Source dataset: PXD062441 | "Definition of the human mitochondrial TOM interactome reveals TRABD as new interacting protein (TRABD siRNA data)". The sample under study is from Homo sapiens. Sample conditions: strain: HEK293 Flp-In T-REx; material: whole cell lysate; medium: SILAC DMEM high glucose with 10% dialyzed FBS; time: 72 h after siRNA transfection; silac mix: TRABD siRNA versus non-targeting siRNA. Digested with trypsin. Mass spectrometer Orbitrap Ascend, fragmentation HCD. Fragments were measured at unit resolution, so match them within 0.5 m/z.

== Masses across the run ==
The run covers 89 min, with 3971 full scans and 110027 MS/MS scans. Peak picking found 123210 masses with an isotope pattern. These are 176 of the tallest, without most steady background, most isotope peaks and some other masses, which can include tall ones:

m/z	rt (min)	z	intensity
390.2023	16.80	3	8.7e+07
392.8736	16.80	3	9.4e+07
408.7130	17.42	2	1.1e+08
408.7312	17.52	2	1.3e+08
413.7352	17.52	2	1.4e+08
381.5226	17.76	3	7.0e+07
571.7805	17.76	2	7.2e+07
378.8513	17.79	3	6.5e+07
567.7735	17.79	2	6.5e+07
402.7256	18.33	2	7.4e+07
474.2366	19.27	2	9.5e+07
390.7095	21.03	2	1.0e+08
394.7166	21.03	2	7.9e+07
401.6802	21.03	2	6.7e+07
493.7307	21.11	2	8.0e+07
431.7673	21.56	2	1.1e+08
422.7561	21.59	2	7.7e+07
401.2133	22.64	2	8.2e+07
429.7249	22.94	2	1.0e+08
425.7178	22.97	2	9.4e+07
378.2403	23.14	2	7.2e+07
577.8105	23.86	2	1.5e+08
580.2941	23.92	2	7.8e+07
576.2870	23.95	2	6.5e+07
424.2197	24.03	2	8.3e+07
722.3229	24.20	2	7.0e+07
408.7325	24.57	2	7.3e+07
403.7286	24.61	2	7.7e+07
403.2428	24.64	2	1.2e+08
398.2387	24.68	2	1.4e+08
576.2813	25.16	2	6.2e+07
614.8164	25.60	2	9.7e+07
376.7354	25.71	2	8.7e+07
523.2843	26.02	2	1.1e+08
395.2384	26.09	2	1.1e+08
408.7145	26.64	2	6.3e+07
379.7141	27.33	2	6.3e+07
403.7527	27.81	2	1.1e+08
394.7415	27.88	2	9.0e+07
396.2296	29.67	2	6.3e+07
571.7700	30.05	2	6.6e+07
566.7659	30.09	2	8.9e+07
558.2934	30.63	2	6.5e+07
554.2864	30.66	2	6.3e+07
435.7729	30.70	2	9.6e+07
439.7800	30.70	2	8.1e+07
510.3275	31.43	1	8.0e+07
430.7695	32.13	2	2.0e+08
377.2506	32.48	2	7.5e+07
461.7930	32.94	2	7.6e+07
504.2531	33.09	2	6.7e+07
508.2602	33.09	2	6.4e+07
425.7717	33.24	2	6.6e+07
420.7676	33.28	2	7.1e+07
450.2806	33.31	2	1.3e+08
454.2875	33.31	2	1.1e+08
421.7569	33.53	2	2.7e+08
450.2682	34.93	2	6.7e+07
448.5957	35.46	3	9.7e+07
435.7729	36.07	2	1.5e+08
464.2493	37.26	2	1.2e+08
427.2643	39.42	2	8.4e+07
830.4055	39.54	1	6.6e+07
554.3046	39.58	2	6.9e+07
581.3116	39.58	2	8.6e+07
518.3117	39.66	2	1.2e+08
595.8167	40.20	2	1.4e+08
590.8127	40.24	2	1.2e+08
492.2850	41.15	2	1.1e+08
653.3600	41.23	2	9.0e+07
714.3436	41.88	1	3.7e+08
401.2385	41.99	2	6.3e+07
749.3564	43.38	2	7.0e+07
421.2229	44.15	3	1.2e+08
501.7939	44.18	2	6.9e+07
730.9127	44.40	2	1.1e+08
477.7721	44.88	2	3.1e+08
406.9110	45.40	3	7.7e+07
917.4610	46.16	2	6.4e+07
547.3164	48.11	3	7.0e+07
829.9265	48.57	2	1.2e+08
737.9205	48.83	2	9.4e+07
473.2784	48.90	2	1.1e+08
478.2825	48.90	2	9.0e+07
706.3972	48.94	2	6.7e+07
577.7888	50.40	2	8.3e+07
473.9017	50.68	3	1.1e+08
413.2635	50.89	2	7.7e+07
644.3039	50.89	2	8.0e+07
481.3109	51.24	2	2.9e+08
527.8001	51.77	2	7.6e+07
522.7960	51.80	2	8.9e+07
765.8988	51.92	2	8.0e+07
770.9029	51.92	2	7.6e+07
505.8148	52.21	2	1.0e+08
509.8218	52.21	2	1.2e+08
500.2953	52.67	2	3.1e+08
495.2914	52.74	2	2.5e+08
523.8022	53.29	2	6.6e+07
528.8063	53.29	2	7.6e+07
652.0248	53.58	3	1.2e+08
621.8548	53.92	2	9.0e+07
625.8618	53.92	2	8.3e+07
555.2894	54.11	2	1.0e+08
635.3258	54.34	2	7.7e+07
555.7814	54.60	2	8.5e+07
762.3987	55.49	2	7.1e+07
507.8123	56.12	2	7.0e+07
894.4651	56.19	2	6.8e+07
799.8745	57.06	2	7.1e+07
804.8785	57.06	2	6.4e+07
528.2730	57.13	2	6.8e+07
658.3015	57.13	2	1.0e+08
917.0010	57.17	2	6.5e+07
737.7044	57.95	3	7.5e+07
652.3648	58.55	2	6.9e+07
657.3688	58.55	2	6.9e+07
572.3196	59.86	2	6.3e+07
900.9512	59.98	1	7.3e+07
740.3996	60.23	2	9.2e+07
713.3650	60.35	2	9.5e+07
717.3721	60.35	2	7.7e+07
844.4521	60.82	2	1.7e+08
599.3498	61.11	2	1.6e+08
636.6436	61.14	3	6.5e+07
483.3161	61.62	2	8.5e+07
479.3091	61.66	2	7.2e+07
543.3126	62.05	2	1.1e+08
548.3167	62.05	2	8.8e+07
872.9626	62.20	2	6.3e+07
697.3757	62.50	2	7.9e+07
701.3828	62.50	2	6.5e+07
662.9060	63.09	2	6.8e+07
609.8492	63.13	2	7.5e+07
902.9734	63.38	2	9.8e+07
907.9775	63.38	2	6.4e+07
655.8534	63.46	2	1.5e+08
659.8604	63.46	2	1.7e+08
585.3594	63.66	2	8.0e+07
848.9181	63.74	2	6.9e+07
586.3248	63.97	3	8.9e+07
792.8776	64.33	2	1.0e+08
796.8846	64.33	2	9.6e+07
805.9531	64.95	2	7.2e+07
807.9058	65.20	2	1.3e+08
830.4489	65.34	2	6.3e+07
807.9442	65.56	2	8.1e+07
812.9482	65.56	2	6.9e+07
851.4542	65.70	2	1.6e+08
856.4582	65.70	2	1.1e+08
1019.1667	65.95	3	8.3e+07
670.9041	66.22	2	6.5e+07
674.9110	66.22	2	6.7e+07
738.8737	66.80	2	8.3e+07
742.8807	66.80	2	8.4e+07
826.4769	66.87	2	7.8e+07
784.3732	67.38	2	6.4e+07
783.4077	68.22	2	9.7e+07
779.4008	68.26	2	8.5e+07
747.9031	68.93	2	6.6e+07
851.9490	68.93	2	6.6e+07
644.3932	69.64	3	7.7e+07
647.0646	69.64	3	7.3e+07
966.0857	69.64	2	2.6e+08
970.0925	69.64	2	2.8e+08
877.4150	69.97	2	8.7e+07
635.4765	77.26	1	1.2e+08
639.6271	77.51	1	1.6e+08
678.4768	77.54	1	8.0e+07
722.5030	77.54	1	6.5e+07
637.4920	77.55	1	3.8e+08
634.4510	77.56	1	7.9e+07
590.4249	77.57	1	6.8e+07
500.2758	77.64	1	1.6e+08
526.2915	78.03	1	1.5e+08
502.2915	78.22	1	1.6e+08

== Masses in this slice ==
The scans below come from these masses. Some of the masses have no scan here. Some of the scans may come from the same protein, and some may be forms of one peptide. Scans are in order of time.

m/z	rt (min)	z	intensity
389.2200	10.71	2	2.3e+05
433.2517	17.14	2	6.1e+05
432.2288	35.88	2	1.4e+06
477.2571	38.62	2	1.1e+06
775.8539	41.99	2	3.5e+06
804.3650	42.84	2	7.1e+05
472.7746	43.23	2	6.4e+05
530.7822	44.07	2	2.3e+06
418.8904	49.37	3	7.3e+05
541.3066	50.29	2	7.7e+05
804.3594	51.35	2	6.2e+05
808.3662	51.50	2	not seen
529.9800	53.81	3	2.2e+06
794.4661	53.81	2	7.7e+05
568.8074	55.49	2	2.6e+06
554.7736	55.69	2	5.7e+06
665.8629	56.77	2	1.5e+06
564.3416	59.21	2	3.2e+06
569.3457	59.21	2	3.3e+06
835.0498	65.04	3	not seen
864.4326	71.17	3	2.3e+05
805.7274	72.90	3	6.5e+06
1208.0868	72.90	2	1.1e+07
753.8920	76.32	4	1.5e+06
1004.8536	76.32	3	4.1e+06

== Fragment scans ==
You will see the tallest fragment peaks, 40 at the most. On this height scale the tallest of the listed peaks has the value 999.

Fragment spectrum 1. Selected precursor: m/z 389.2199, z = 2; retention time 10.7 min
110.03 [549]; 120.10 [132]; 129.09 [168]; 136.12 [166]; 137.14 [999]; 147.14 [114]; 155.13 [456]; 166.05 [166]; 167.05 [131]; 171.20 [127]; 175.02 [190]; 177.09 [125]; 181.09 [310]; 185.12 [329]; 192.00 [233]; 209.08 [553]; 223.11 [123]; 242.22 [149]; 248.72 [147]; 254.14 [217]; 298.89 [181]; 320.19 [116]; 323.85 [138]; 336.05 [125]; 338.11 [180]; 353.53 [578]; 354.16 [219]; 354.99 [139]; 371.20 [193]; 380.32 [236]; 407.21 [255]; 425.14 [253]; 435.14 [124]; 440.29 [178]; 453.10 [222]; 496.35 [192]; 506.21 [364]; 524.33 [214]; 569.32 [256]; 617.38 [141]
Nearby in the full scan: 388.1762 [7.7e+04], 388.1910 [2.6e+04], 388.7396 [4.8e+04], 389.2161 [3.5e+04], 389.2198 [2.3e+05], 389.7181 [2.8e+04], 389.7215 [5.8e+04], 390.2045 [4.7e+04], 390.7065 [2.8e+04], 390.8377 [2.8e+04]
Top candidate: AHESVVK[+8.0142], probability 99%
Peaks accounted for: y1 = 155.13; y2 = 254.14; y4 = 440.29; y5 = 569.32; b2 = 209.08; b3 = 338.11; b4 = 425.14; b5 = 524.33; y1-H2O = 137.14; b3-H2O = 320.19; b4-H2O = 407.21; b5-H2O = 506.21; a2 = 181.09; parent-H2O++ = 380.32; imm H = 110.03

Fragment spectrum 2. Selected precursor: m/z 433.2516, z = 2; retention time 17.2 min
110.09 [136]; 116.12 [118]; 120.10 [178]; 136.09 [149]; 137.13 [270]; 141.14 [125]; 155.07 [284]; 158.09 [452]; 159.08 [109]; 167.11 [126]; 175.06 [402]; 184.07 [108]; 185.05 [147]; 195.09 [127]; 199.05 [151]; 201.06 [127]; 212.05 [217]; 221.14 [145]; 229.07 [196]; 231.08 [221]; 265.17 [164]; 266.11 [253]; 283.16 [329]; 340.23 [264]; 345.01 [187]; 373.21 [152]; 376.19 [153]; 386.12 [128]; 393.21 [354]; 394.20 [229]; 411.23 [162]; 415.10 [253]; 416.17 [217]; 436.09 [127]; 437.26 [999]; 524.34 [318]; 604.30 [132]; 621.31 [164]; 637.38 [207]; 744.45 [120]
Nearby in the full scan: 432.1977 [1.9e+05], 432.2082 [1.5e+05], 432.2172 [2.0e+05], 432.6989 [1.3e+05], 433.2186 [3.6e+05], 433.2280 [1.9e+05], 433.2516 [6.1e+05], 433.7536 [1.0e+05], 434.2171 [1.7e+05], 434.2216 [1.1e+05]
Top candidate: NNLIQQK[+8.0142], probability 99%
Peaks accounted for: y1 = 155.07; y2 = 283.16; y3 = 411.23; y4 = 524.34; y5 = 637.38; y6++ = 376.19; b2 = 229.07; y1-H2O = 137.13; y2-H2O = 265.17; y2-NH3 = 266.11; y3-H2O = 393.21; b2-NH3 = 212.05; b4-H2O = 437.26; a2 = 201.06

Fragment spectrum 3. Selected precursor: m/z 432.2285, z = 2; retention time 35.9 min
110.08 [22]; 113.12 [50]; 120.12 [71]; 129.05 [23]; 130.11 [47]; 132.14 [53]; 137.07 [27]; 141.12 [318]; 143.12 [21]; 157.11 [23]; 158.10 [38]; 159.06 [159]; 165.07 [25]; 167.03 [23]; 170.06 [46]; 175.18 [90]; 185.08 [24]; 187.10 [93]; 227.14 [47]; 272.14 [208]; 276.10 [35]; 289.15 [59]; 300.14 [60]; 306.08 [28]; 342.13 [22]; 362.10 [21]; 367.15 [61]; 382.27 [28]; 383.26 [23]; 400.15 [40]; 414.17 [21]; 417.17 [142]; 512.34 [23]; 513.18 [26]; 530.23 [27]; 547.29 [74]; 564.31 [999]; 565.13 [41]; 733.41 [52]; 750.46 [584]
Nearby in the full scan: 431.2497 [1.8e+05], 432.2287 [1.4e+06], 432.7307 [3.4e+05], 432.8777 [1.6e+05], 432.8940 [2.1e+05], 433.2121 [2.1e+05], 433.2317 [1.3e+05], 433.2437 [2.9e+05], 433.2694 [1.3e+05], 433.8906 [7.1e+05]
Top candidate: ESVFQPR selected as M+1, probability 90%
Peaks accounted for: y1 = 175.18; y2 = 272.14; y3 = 400.15; y4 = 547.29; y6 = 733.41; y6++ = 367.15; y1-H2O = 157.11; y1-NH3 = 158.10; y3-H2O = 382.27; y4-NH3 = 530.23; imm F = 120.12

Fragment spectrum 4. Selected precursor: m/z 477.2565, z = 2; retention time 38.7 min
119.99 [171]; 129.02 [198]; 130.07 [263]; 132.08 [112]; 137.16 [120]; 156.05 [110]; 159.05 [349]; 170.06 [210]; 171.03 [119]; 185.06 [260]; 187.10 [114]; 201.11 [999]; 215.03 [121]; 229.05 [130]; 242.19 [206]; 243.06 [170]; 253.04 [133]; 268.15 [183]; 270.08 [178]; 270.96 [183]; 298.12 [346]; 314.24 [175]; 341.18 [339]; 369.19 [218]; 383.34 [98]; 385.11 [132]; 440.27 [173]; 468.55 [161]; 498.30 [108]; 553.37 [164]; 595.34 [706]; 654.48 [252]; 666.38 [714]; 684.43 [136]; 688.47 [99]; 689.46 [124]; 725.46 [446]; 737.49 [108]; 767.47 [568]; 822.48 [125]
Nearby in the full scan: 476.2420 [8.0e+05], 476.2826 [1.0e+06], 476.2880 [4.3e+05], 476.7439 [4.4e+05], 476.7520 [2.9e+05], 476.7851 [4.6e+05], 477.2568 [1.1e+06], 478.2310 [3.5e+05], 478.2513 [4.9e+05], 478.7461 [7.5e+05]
Top candidate: WTAPEALR[+10.0083], probability 98%
Peaks accounted for: y1 = 185.06; y2 = 298.12; y3 = 369.19; y4 = 498.30; y5 = 595.34; y6 = 666.38; y7 = 767.47; b2-H2O = 270.08; b3-H2O = 341.18

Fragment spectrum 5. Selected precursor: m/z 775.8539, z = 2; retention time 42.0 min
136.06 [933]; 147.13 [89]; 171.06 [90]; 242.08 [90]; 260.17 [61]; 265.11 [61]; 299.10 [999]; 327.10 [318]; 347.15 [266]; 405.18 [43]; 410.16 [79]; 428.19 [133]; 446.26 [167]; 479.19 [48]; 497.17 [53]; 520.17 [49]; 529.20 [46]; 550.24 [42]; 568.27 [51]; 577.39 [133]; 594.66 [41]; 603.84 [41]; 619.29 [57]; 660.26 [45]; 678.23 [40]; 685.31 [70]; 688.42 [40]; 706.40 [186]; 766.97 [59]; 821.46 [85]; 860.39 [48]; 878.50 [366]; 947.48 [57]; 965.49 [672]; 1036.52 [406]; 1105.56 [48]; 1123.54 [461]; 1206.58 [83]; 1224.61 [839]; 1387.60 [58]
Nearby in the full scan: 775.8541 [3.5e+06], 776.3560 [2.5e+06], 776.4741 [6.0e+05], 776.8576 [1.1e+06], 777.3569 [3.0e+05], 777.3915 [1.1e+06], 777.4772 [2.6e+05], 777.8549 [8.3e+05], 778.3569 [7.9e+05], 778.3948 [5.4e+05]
Top candidate: YYTSASGDEMVSLK, probability 99%
Peaks accounted for: y1 = 147.13; y2 = 260.17; y3 = 347.15; y4 = 446.26; y5 = 577.39; y6 = 706.40; y7 = 821.46; y8 = 878.50; y9 = 965.49; y10 = 1036.52; y11 = 1123.54; y12 = 1224.61; b2 = 327.10; b3 = 428.19; y2-H2O = 242.08; y6-H2O = 688.42; y8-H2O = 860.39; y9-H2O = 947.48; y12-H2O = 1206.58; y12-H2O++ = 603.84; y13-H2O++ = 685.31; b3-H2O = 410.16; b4-H2O = 497.17; b5-H2O = 568.27; a2 = 299.10; parent-H2O++ = 766.97

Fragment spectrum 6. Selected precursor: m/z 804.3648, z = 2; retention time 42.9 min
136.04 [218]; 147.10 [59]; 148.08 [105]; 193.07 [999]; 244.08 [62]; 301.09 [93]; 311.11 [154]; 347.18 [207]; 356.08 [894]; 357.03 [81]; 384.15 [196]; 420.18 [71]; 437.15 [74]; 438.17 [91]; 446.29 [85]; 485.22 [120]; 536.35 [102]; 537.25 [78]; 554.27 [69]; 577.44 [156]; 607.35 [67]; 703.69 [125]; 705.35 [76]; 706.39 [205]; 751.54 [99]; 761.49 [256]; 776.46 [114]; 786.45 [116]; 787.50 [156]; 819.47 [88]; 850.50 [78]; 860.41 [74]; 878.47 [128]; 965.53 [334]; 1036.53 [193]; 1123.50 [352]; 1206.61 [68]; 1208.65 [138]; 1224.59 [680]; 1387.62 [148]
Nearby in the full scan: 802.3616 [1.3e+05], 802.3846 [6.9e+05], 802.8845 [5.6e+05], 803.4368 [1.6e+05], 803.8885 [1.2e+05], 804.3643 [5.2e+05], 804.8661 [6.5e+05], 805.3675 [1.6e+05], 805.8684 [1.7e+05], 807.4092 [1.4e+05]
Compared with scan 5, this peptide measures about 57.02 Da heavier. The peaks in common include scan 5's y4, y5, y6, y8, y9, y10, y11 and y12. Shifted by that mass: that scan's b2 to 384.15, b3 to 485.22.
Top candidate: [+57.0215]-YYTSASGDEMVSLK, probability 80%; else none of these, probability 20%
Peaks accounted for: y1 = 147.10; y3 = 347.18; y4 = 446.29; y5 = 577.44; y6 = 706.39; y8 = 878.47; y9 = 965.53; y10 = 1036.53; y11 = 1123.50; y12 = 1224.59; y13 = 1387.62; b2 = 384.15; b3 = 485.22; b7 = 787.50; y8-H2O = 860.41; y12-H2O = 1206.61; b4-H2O = 554.27; a1 = 193.07; a2 = 356.08; imm Y = 136.04

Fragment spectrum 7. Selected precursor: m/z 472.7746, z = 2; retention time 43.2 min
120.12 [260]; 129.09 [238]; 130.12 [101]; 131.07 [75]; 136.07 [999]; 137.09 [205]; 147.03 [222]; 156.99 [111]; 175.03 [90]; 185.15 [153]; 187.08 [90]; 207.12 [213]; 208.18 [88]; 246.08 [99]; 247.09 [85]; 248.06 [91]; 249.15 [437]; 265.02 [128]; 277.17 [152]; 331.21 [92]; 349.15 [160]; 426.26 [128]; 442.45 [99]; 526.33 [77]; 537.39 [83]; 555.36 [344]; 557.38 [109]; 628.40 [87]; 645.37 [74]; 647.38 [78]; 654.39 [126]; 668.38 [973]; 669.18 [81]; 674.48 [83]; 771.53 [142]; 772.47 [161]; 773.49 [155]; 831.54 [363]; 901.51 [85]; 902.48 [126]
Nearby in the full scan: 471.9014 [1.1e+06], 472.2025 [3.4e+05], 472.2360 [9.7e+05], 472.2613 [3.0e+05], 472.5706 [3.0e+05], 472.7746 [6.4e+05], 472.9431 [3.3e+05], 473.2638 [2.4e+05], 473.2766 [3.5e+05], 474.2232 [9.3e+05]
Top candidate: LYLEQLR[+10.0083], probability 99%
Peaks accounted for: y1 = 185.15; y3 = 426.26; y4 = 555.36; y5 = 668.38; y6 = 831.54; b2 = 277.17; b5 = 647.38; a2 = 249.15; imm Y = 136.07; y5 M+1 = 669.18

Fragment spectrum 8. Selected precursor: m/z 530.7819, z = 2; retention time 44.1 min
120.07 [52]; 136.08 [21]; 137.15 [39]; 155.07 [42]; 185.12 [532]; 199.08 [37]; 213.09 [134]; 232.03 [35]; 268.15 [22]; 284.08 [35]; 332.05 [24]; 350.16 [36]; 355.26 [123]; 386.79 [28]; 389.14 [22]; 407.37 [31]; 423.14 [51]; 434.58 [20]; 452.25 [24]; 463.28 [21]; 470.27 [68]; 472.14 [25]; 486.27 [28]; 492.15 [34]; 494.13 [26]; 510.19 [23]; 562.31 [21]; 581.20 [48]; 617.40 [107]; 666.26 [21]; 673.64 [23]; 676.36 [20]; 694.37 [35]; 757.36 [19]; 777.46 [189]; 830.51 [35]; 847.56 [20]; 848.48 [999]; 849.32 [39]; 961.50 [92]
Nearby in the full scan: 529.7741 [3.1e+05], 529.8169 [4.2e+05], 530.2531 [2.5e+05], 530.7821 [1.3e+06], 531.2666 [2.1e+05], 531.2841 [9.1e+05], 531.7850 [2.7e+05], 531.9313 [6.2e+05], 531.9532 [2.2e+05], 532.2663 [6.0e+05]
Top candidate: VIAC[+57.0215]FDSLK[+8.0142], probability 99%
Peaks accounted for: y1 = 155.07; y2 = 268.15; y3 = 355.26; y4 = 470.27; y5 = 617.40; y6 = 777.46; y7 = 848.48; y8 = 961.50; b2 = 213.09; b3 = 284.08; y1-H2O = 137.15; y4-H2O = 452.25; y7-H2O = 830.51; a2 = 185.12; imm F = 120.07; y7 M+1 = 849.32

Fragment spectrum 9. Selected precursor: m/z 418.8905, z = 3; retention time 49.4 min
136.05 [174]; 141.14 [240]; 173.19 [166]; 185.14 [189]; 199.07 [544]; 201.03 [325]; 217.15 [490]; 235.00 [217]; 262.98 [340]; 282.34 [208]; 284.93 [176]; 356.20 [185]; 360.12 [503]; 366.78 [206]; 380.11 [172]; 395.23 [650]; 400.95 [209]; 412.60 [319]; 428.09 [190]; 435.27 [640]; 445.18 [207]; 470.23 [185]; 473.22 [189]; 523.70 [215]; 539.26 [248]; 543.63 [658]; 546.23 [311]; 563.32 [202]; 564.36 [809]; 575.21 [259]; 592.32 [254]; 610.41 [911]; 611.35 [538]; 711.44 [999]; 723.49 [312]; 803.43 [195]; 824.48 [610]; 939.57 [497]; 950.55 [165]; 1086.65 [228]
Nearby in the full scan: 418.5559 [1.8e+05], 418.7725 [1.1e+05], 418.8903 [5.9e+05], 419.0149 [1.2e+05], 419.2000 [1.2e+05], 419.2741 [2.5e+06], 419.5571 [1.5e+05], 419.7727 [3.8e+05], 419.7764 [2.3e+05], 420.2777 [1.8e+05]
Top candidate: APFDLFENR[+10.0083]K[+8.0142], probability 99%
Peaks accounted for: y3 = 435.27; y4 = 564.36; y5 = 711.44; y5++ = 356.20; y6 = 824.48; y7 = 939.57; y7++ = 470.23; y8 = 1086.65; y8++ = 543.63; y9++ = 592.32; y9+++ = 395.23; a2 = 141.14

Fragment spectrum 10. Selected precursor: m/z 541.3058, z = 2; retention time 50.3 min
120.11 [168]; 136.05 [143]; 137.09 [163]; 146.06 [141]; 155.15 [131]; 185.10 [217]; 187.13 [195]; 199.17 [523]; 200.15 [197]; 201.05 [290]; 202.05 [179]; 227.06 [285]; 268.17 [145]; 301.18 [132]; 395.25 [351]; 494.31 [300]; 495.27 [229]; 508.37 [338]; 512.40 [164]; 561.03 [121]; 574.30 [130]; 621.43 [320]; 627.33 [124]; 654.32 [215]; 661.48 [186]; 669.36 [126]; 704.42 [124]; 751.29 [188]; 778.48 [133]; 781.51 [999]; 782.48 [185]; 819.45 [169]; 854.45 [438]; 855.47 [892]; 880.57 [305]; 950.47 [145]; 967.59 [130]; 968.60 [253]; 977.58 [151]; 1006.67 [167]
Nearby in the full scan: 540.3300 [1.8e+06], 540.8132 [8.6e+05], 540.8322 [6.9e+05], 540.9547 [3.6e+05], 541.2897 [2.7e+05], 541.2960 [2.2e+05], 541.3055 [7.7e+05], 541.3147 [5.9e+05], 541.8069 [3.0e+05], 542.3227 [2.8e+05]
Top candidate: NSVC[+57.0215]IIPLR[+10.0083], probability 99%
Peaks accounted for: y1 = 185.10; y3 = 395.25; y4 = 508.37; y5 = 621.43; y6 = 781.51; y7 = 880.57; y8 = 967.59; b2 = 202.05; b3 = 301.18; b5 = 574.30; b6-H2O = 669.36; y6 M+1 = 782.48

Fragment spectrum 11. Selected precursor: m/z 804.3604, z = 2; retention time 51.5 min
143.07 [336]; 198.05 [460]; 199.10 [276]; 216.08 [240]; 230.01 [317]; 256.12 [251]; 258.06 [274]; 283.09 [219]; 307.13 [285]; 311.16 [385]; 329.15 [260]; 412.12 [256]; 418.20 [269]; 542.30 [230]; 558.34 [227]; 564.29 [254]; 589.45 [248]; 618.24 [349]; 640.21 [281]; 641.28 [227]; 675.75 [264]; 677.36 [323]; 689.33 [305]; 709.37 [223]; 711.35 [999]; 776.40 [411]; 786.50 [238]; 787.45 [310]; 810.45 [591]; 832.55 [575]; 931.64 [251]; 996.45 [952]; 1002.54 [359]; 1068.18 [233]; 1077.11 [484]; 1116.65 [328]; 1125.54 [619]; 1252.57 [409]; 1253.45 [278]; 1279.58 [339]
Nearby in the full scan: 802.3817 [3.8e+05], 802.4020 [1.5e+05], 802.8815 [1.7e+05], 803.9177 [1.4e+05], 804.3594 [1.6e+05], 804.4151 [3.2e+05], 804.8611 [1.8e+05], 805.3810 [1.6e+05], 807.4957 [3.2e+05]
Top candidate: AEGPQEWVFQEC[+57.0215]K, probability 99%
Peaks accounted for: y2 = 307.13; y4 = 564.29; y5 = 711.35; y6 = 810.45; y7 = 996.45; y8 = 1125.54; y10++ = 675.75; b3 = 258.06; y3-H2O = 418.20; a3 = 230.01

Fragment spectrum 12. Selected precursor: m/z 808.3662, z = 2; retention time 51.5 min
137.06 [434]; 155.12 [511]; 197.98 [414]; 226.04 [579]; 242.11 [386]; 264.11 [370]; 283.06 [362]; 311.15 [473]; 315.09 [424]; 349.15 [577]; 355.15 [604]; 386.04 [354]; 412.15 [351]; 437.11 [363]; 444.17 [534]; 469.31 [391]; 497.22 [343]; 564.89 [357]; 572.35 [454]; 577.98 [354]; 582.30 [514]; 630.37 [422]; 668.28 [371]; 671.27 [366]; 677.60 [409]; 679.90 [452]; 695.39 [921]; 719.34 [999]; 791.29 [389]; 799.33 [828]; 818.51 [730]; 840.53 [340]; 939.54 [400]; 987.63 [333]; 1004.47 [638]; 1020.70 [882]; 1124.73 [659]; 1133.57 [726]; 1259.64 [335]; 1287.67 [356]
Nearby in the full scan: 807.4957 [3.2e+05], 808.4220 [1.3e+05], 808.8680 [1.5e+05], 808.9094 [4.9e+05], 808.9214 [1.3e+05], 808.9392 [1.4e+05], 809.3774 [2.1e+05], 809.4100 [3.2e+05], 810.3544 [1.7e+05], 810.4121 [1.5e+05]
Compared with scan 11, the neutral mass is about 8.01 Da heavier. Moved by the same mass: scan 11's y2 to 315.09, y4 to 572.35, y5 to 719.34, y6 to 818.51, y7 to 1004.47.
Top candidate: AEGPQEWVFQEC[+57.0215]K[+8.0142], probability 99%
Peaks accounted for: y1 = 155.12; y2 = 315.09; y3 = 444.17; y4 = 572.35; y5 = 719.34; y6 = 818.51; y7 = 1004.47; y8 = 1133.57; y10++ = 679.90; b4 = 355.15; y1-H2O = 137.06; parent-H2O++ = 799.33

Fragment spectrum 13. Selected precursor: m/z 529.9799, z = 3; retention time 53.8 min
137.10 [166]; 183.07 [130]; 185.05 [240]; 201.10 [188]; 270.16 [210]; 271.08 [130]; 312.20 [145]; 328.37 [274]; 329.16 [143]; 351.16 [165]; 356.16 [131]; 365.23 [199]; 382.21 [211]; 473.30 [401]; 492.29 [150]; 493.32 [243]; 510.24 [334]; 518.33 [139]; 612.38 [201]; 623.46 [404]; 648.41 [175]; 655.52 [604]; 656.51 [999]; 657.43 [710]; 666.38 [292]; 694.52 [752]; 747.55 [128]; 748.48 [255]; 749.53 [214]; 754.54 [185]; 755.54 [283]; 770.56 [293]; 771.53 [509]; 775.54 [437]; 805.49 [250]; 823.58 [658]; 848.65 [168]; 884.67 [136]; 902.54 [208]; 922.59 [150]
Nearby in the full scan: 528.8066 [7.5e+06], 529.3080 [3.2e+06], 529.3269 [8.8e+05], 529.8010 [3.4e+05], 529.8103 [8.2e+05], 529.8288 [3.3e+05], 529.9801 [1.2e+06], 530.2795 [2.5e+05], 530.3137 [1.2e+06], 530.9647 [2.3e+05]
Top candidate: IK[+8.0142]DLSTVEALQNLK[+8.0142], probability 99%
Peaks accounted for: y3 = 382.21; y4 = 510.24; y5 = 623.46; y5++ = 312.20; y6 = 694.52; y7 = 823.58; y8 = 922.59; y11++ = 612.38; b3 = 365.23; b3++ = 183.07; b6 = 666.38; y1-H2O = 137.10; y4-NH3 = 493.32; b6-H2O = 648.41; y4-H2O or y13+++ = 492.29

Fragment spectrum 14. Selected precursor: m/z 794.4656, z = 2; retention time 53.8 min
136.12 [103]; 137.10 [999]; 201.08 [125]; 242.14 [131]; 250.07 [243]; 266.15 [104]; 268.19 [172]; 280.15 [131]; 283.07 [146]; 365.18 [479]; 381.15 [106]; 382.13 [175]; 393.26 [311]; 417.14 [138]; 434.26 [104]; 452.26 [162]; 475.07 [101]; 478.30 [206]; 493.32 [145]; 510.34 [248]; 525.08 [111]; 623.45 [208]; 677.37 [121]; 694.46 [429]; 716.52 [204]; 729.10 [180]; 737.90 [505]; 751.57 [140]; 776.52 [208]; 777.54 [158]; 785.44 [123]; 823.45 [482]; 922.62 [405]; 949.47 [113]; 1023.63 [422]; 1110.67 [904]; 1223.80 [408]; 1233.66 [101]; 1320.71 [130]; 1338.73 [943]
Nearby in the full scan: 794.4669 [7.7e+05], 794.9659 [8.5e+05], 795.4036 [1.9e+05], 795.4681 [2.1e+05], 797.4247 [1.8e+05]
Same neutral mass as scan 13, at another charge and at about the same time. Shared peaks include that scan's b3, y3, y4, y5, y6, y7 and y8.
Top candidate: IK[+8.0142]DLSTVEALQNLK[+8.0142], probability 99%
Peaks accounted for: y2 = 268.19; y3 = 382.13; y4 = 510.34; y5 = 623.45; y6 = 694.46; y7 = 823.45; y8 = 922.62; y9 = 1023.63; y10 = 1110.67; y11 = 1223.80; y12 = 1338.73; y13++ = 737.90; b2 = 250.07; b3 = 365.18; b4 = 478.30; b12 = 1320.71; y1-H2O = 137.10; y4-NH3 = 493.32; y6-NH3 = 677.37; y13-H2O++ = 729.10; parent-H2O++ = 785.44

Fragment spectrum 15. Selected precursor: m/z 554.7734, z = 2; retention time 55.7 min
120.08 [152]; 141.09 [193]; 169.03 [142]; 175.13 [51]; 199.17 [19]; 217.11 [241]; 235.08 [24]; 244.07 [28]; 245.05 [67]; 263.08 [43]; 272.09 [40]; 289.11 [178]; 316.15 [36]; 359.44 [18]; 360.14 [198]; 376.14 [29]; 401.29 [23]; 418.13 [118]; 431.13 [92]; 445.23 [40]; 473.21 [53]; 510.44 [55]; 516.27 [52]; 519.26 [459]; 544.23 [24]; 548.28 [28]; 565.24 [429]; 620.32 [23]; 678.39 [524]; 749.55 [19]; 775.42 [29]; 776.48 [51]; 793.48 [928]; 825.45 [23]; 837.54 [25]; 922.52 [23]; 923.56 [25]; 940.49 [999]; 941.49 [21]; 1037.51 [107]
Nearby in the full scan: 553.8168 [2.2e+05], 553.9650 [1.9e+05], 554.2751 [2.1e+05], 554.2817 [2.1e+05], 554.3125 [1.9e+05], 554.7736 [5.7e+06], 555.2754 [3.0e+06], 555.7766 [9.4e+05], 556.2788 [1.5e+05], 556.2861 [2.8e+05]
Relative to scan 9, the neutral mass is about 146.12 Da lighter. Moved by the same mass: scan 9's y3 to 289.11 (y2 here), y4 to 418.13 (y3 here), y5 to 565.24 (y4 here), y6 to 678.39 (y5 here), y7 to 793.48 (y6 here).
Top candidate: APFDLFENR, probability 99%
Peaks accounted for: y1 = 175.13; y2 = 289.11; y3 = 418.13; y4 = 565.24; y5 = 678.39; y6 = 793.48; y7 = 940.49; y8 = 1037.51; y8++ = 519.26; b2 = 169.03; b3 = 316.15; b4 = 431.13; b5 = 544.23; y2-NH3 = 272.09; y3-NH3 = 401.29; y4-NH3 = 548.28; y6-H2O = 775.42; y6-NH3 = 776.48; y7-H2O = 922.52; a2 = 141.09; a5 = 516.27; imm F = 120.08; y7 M+1 = 941.49

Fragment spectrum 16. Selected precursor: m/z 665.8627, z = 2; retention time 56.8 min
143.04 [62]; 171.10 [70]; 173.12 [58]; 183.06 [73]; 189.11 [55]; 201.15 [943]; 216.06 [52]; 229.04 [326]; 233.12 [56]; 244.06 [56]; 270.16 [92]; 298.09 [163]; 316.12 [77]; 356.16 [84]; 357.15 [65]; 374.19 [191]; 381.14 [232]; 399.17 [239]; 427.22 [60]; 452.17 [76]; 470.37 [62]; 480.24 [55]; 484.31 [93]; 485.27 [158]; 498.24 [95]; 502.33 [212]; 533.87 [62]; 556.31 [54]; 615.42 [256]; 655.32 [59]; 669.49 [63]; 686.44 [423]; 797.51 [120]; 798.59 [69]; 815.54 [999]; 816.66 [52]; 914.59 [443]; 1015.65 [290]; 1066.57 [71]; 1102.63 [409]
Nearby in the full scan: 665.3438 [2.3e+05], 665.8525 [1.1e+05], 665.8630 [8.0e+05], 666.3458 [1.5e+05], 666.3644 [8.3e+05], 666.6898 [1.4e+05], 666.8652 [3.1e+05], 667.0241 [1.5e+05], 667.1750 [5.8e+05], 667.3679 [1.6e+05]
Top candidate: DLSTVEALQNLK, probability 99%
Peaks accounted for: y3 = 374.19; y4 = 502.33; y5 = 615.42; y6 = 686.44; y7 = 815.54; y8 = 914.59; y9 = 1015.65; y10 = 1102.63; b2 = 229.04; b3 = 316.12; y3-H2O = 356.16; y4-H2O = 484.31; y4-NH3 = 485.27; y6-NH3 = 669.49; y7-H2O = 797.51; b3-H2O = 298.09; b4-H2O = 399.17; b5-H2O = 498.24; a2 = 201.15; y7-H2O M+1 = 798.59; y7 M+1 = 816.66

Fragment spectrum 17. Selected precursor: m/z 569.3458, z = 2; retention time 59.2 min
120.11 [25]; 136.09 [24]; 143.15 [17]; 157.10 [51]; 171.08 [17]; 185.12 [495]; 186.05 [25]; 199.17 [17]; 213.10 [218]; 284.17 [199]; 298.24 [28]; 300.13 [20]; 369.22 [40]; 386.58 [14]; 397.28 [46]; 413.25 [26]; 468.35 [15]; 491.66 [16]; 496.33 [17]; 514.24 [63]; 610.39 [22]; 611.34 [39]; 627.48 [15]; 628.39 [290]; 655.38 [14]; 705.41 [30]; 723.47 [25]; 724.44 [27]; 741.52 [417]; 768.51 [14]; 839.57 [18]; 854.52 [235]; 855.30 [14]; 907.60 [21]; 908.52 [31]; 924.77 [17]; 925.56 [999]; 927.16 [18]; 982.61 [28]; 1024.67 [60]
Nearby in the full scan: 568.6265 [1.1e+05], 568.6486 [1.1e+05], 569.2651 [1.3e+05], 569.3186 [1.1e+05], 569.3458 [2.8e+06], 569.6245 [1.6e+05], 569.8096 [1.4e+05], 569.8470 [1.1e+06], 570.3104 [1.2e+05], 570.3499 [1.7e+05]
Top candidate: LVALLNTLDR[+10.0083], probability 99%
Peaks accounted for: y1 = 185.12; y2 = 300.13; y3 = 413.25; y4 = 514.24; y5 = 628.39; y6 = 741.52; y7 = 854.52; y8 = 925.56; y9 = 1024.67; b2 = 213.10; b3 = 284.17; b4 = 397.28; y5-H2O = 610.39; y5-NH3 = 611.34; y6-H2O = 723.47; y6-NH3 = 724.44; y8-H2O = 907.60; y8-NH3 = 908.52; a4 = 369.22

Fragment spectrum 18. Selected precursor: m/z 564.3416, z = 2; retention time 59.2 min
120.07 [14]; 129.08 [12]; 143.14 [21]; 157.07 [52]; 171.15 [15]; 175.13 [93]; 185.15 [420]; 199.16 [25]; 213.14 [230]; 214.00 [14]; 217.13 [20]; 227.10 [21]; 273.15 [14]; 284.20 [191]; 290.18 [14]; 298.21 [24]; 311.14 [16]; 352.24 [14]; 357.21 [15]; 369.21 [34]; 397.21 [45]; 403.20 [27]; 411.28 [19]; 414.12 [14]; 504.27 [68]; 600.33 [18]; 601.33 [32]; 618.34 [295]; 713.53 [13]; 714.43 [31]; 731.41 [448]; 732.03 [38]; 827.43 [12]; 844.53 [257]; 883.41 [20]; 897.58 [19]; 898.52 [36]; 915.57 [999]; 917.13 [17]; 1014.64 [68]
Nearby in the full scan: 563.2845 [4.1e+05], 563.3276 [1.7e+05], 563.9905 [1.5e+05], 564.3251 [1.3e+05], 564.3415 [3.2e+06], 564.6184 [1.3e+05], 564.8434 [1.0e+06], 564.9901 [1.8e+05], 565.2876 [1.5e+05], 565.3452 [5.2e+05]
Compared with scan 17, the neutral mass is about 10.01 Da lighter. Recurring here: that scan's b2, b3 and b4. Shifted by that mass: that scan's y1 to 175.13, y2 to 290.18, y3 to 403.20, y4 to 504.27, y5 to 618.34.
Top candidate: LVALLNTLDR, probability 99%
Peaks accounted for: y1 = 175.13; y2 = 290.18; y3 = 403.20; y4 = 504.27; y5 = 618.34; y6 = 731.41; y7 = 844.53; y8 = 915.57; y9 = 1014.64; b2 = 213.14; b3 = 284.20; b4 = 397.21; y1-H2O = 157.07; y5-H2O = 600.33; y5-NH3 = 601.33; y6-NH3 = 714.43; y8-NH3 = 898.52; a2 = 185.15; a4 = 369.21

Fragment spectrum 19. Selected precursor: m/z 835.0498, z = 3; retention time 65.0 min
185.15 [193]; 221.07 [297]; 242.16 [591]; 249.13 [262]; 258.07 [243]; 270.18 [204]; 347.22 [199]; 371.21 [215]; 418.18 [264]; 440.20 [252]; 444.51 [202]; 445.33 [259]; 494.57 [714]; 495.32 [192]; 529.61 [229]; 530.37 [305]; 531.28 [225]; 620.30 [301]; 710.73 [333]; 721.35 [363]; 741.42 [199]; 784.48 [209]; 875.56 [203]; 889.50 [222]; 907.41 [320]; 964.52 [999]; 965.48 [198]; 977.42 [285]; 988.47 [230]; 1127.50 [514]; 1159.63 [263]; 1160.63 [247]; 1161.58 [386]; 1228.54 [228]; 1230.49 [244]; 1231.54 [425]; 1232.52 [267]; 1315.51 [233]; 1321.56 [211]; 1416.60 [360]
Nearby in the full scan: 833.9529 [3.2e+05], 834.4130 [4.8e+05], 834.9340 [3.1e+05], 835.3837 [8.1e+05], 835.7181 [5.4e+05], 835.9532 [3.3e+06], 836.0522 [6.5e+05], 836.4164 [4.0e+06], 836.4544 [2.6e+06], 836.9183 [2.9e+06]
Top candidate: [+57.0215]-LVTSPC[+57.0215]C[+57.0215]IVTSTYGWTANMER, probability 65%; else none of these, probability 35%
Peaks accounted for: y5 = 620.30; y6 = 721.35; y7 = 907.41; y8 = 964.52; y9 = 1127.50; y10 = 1228.54; y11 = 1315.51; y12 = 1416.60; b2 = 270.18; b3 = 371.21; b8 = 988.47; y3-NH3 = 418.18; y7-H2O = 889.50; b4-H2O = 440.20; a2 = 242.16; y8 M+1 = 965.48

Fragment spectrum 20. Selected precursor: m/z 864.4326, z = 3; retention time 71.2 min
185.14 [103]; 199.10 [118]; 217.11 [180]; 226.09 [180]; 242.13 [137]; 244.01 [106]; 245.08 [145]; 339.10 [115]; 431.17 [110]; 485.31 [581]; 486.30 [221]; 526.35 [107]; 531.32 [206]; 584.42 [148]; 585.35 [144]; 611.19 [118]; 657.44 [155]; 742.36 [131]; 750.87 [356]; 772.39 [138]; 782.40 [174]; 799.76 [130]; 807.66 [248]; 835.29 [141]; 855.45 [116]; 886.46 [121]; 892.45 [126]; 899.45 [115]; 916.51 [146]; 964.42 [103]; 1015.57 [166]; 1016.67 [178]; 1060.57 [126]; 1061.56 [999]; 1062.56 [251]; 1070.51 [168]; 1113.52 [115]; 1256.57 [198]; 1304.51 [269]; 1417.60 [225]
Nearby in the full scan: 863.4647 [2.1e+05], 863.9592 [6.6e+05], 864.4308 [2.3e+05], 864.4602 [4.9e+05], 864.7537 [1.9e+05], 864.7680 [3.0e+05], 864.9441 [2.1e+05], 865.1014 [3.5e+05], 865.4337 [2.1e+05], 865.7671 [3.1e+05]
Top candidate: R[+10.0083]VFIMDNC[+57.0215]EELIPEYLNFIR[+10.0083], probability 99%
Peaks accounted for: y1 = 185.14; y7 = 964.42; y8 = 1061.56; y8++ = 531.32; b4 = 526.35; b5 = 657.44; b6 = 772.39; b7 = 886.46; b10 = 1304.51; b11 = 1417.60; y8 M+1 = 1062.56

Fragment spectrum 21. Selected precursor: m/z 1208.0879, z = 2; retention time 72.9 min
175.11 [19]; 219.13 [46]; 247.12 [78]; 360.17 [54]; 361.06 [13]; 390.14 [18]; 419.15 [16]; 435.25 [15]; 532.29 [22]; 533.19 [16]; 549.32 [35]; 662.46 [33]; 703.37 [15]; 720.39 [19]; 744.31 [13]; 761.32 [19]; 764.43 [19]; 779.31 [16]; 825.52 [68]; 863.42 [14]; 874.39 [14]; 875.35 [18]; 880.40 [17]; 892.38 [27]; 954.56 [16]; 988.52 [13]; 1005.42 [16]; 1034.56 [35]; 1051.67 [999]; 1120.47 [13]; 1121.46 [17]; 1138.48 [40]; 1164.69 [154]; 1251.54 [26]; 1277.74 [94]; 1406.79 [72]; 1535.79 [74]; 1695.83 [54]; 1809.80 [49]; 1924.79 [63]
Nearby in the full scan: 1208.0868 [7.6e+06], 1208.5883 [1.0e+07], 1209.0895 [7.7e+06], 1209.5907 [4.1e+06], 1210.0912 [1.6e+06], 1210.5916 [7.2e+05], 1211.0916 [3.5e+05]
Top candidate: VFIMDNC[+57.0215]EELIPEYLNFIR, probability 99%
Peaks accounted for: y1 = 175.11; y3 = 435.25; y4 = 549.32; y5 = 662.46; y6 = 825.52; y7 = 954.56; y8 = 1051.67; y9 = 1164.69; y10 = 1277.74; y11 = 1406.79; y12 = 1535.79; y13 = 1695.83; y14 = 1809.80; y15 = 1924.79; b2 = 247.12; b3 = 360.17; b6 = 720.39; b7 = 880.40; b9 = 1138.48; b10 = 1251.54; y4-NH3 = 532.29; y8-NH3 = 1034.56; b6-NH3 = 703.37; b7-NH3 = 863.42; b9-H2O = 1120.47; b9-NH3 = 1121.46; a2 = 219.13; b3 M+1 = 361.06

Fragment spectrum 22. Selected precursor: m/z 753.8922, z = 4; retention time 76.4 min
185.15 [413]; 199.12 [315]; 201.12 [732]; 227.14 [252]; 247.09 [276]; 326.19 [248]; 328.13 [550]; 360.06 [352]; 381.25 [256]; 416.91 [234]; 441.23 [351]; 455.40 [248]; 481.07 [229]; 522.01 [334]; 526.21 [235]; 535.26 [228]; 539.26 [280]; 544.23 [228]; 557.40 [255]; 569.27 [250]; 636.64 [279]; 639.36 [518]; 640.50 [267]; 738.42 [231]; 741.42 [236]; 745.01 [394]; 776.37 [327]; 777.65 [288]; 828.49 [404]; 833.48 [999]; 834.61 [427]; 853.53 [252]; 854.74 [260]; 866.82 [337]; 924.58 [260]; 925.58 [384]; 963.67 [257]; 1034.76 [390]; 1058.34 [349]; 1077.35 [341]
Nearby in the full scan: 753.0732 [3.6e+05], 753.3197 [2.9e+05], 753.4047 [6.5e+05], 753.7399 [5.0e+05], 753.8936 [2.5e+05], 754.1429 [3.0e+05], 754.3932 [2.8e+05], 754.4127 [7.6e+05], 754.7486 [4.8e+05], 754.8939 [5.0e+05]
Top candidate: DLVILLYETALLSSGFSLEDPQTHANR[+10.0083], probability 90%
Peaks accounted for: y1 = 185.15; y7 = 833.48; y9 = 1077.35; y9++ = 539.26; y13++ = 741.42; y15++ = 828.49; b3 = 328.13; b4 = 441.23; a2 = 201.12; y11++ or a6 = 639.36; y7 M+1 = 834.61

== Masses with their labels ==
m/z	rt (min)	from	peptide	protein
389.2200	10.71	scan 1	AHESVVK[+8.0142]	COX4I1
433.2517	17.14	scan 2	NNLIQQK[+8.0142]	MBNL1 (or a close relative)
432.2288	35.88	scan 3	ESVFQPR selected as M+1	-
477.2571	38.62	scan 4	WTAPEALR[+10.0083]	CSK (or a close relative)
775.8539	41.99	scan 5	YYTSASGDEMVSLK	HSP90AA1
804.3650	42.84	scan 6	[+57.0215]-YYTSASGDEMVSLK (uncertain)	HSP90AA1, if the peptide is right
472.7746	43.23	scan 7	LYLEQLR[+10.0083]	RRP9
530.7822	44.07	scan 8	VIAC[+57.0215]FDSLK[+8.0142]	MBNL1 (or a close relative)
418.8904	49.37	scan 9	APFDLFENR[+10.0083]K[+8.0142]	HSP90AA1
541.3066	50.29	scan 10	NSVC[+57.0215]IIPLR[+10.0083]	RRP9
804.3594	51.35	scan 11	AEGPQEWVFQEC[+57.0215]K	IDE
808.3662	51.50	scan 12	AEGPQEWVFQEC[+57.0215]K[+8.0142]	IDE
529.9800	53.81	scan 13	IK[+8.0142]DLSTVEALQNLK[+8.0142]	ANP32E
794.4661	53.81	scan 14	IK[+8.0142]DLSTVEALQNLK[+8.0142]	ANP32E
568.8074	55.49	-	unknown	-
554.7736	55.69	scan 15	APFDLFENR	HSP90AA1
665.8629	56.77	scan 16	DLSTVEALQNLK	ANP32E
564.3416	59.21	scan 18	LVALLNTLDR	PTPA
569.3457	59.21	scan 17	LVALLNTLDR[+10.0083]	PTPA
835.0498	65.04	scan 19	[+57.0215]-LVTSPC[+57.0215]C[+57.0215]IVTSTYGWTANMER (uncertain)	HSP90AA1, if the peptide is right
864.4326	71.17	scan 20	R[+10.0083]VFIMDNC[+57.0215]EELIPEYLNFIR[+10.0083]	HSP90AA1
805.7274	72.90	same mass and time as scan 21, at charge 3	VFIMDNC[+57.0215]EELIPEYLNFIR	HSP90AA1
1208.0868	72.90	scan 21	VFIMDNC[+57.0215]EELIPEYLNFIR	HSP90AA1
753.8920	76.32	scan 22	DLVILLYETALLSSGFSLEDPQTHANR[+10.0083]	HSP90AA1
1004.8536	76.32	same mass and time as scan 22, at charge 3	DLVILLYETALLSSGFSLEDPQTHANR[+10.0083]	HSP90AA1

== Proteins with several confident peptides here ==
- Scans 2 and 8: 2 peptides of Muscleblind-like protein 1 (MBNL1, Q9NR56). These scans cover residues 50-58 and 85-91 of its 388 residues. Each could also come from a close relative.
- Scans 5, 9, 15, 20, 21 and 22: 6 peptides of Heat shock protein HSP 90-alpha (HSP90AA1, P07900). These scans cover residues 347-356, 367-386, 465-478 and 661-687 of its 732 residues. Scans 6 and 19 may belong here too.
- Scans 7 and 10: 2 peptides of U3 small nucleolar RNA-interacting protein 2 (RRP9, O43818). These scans cover residues 85-91 and 457-465 of its 475 residues.
- Scans 13, 14 and 16: 2 peptides of Acidic leucine-rich nuclear phosphoprotein 32 family member E (ANP32E, Q9BTT0). These scans cover residues 100-113 of its 268 residues.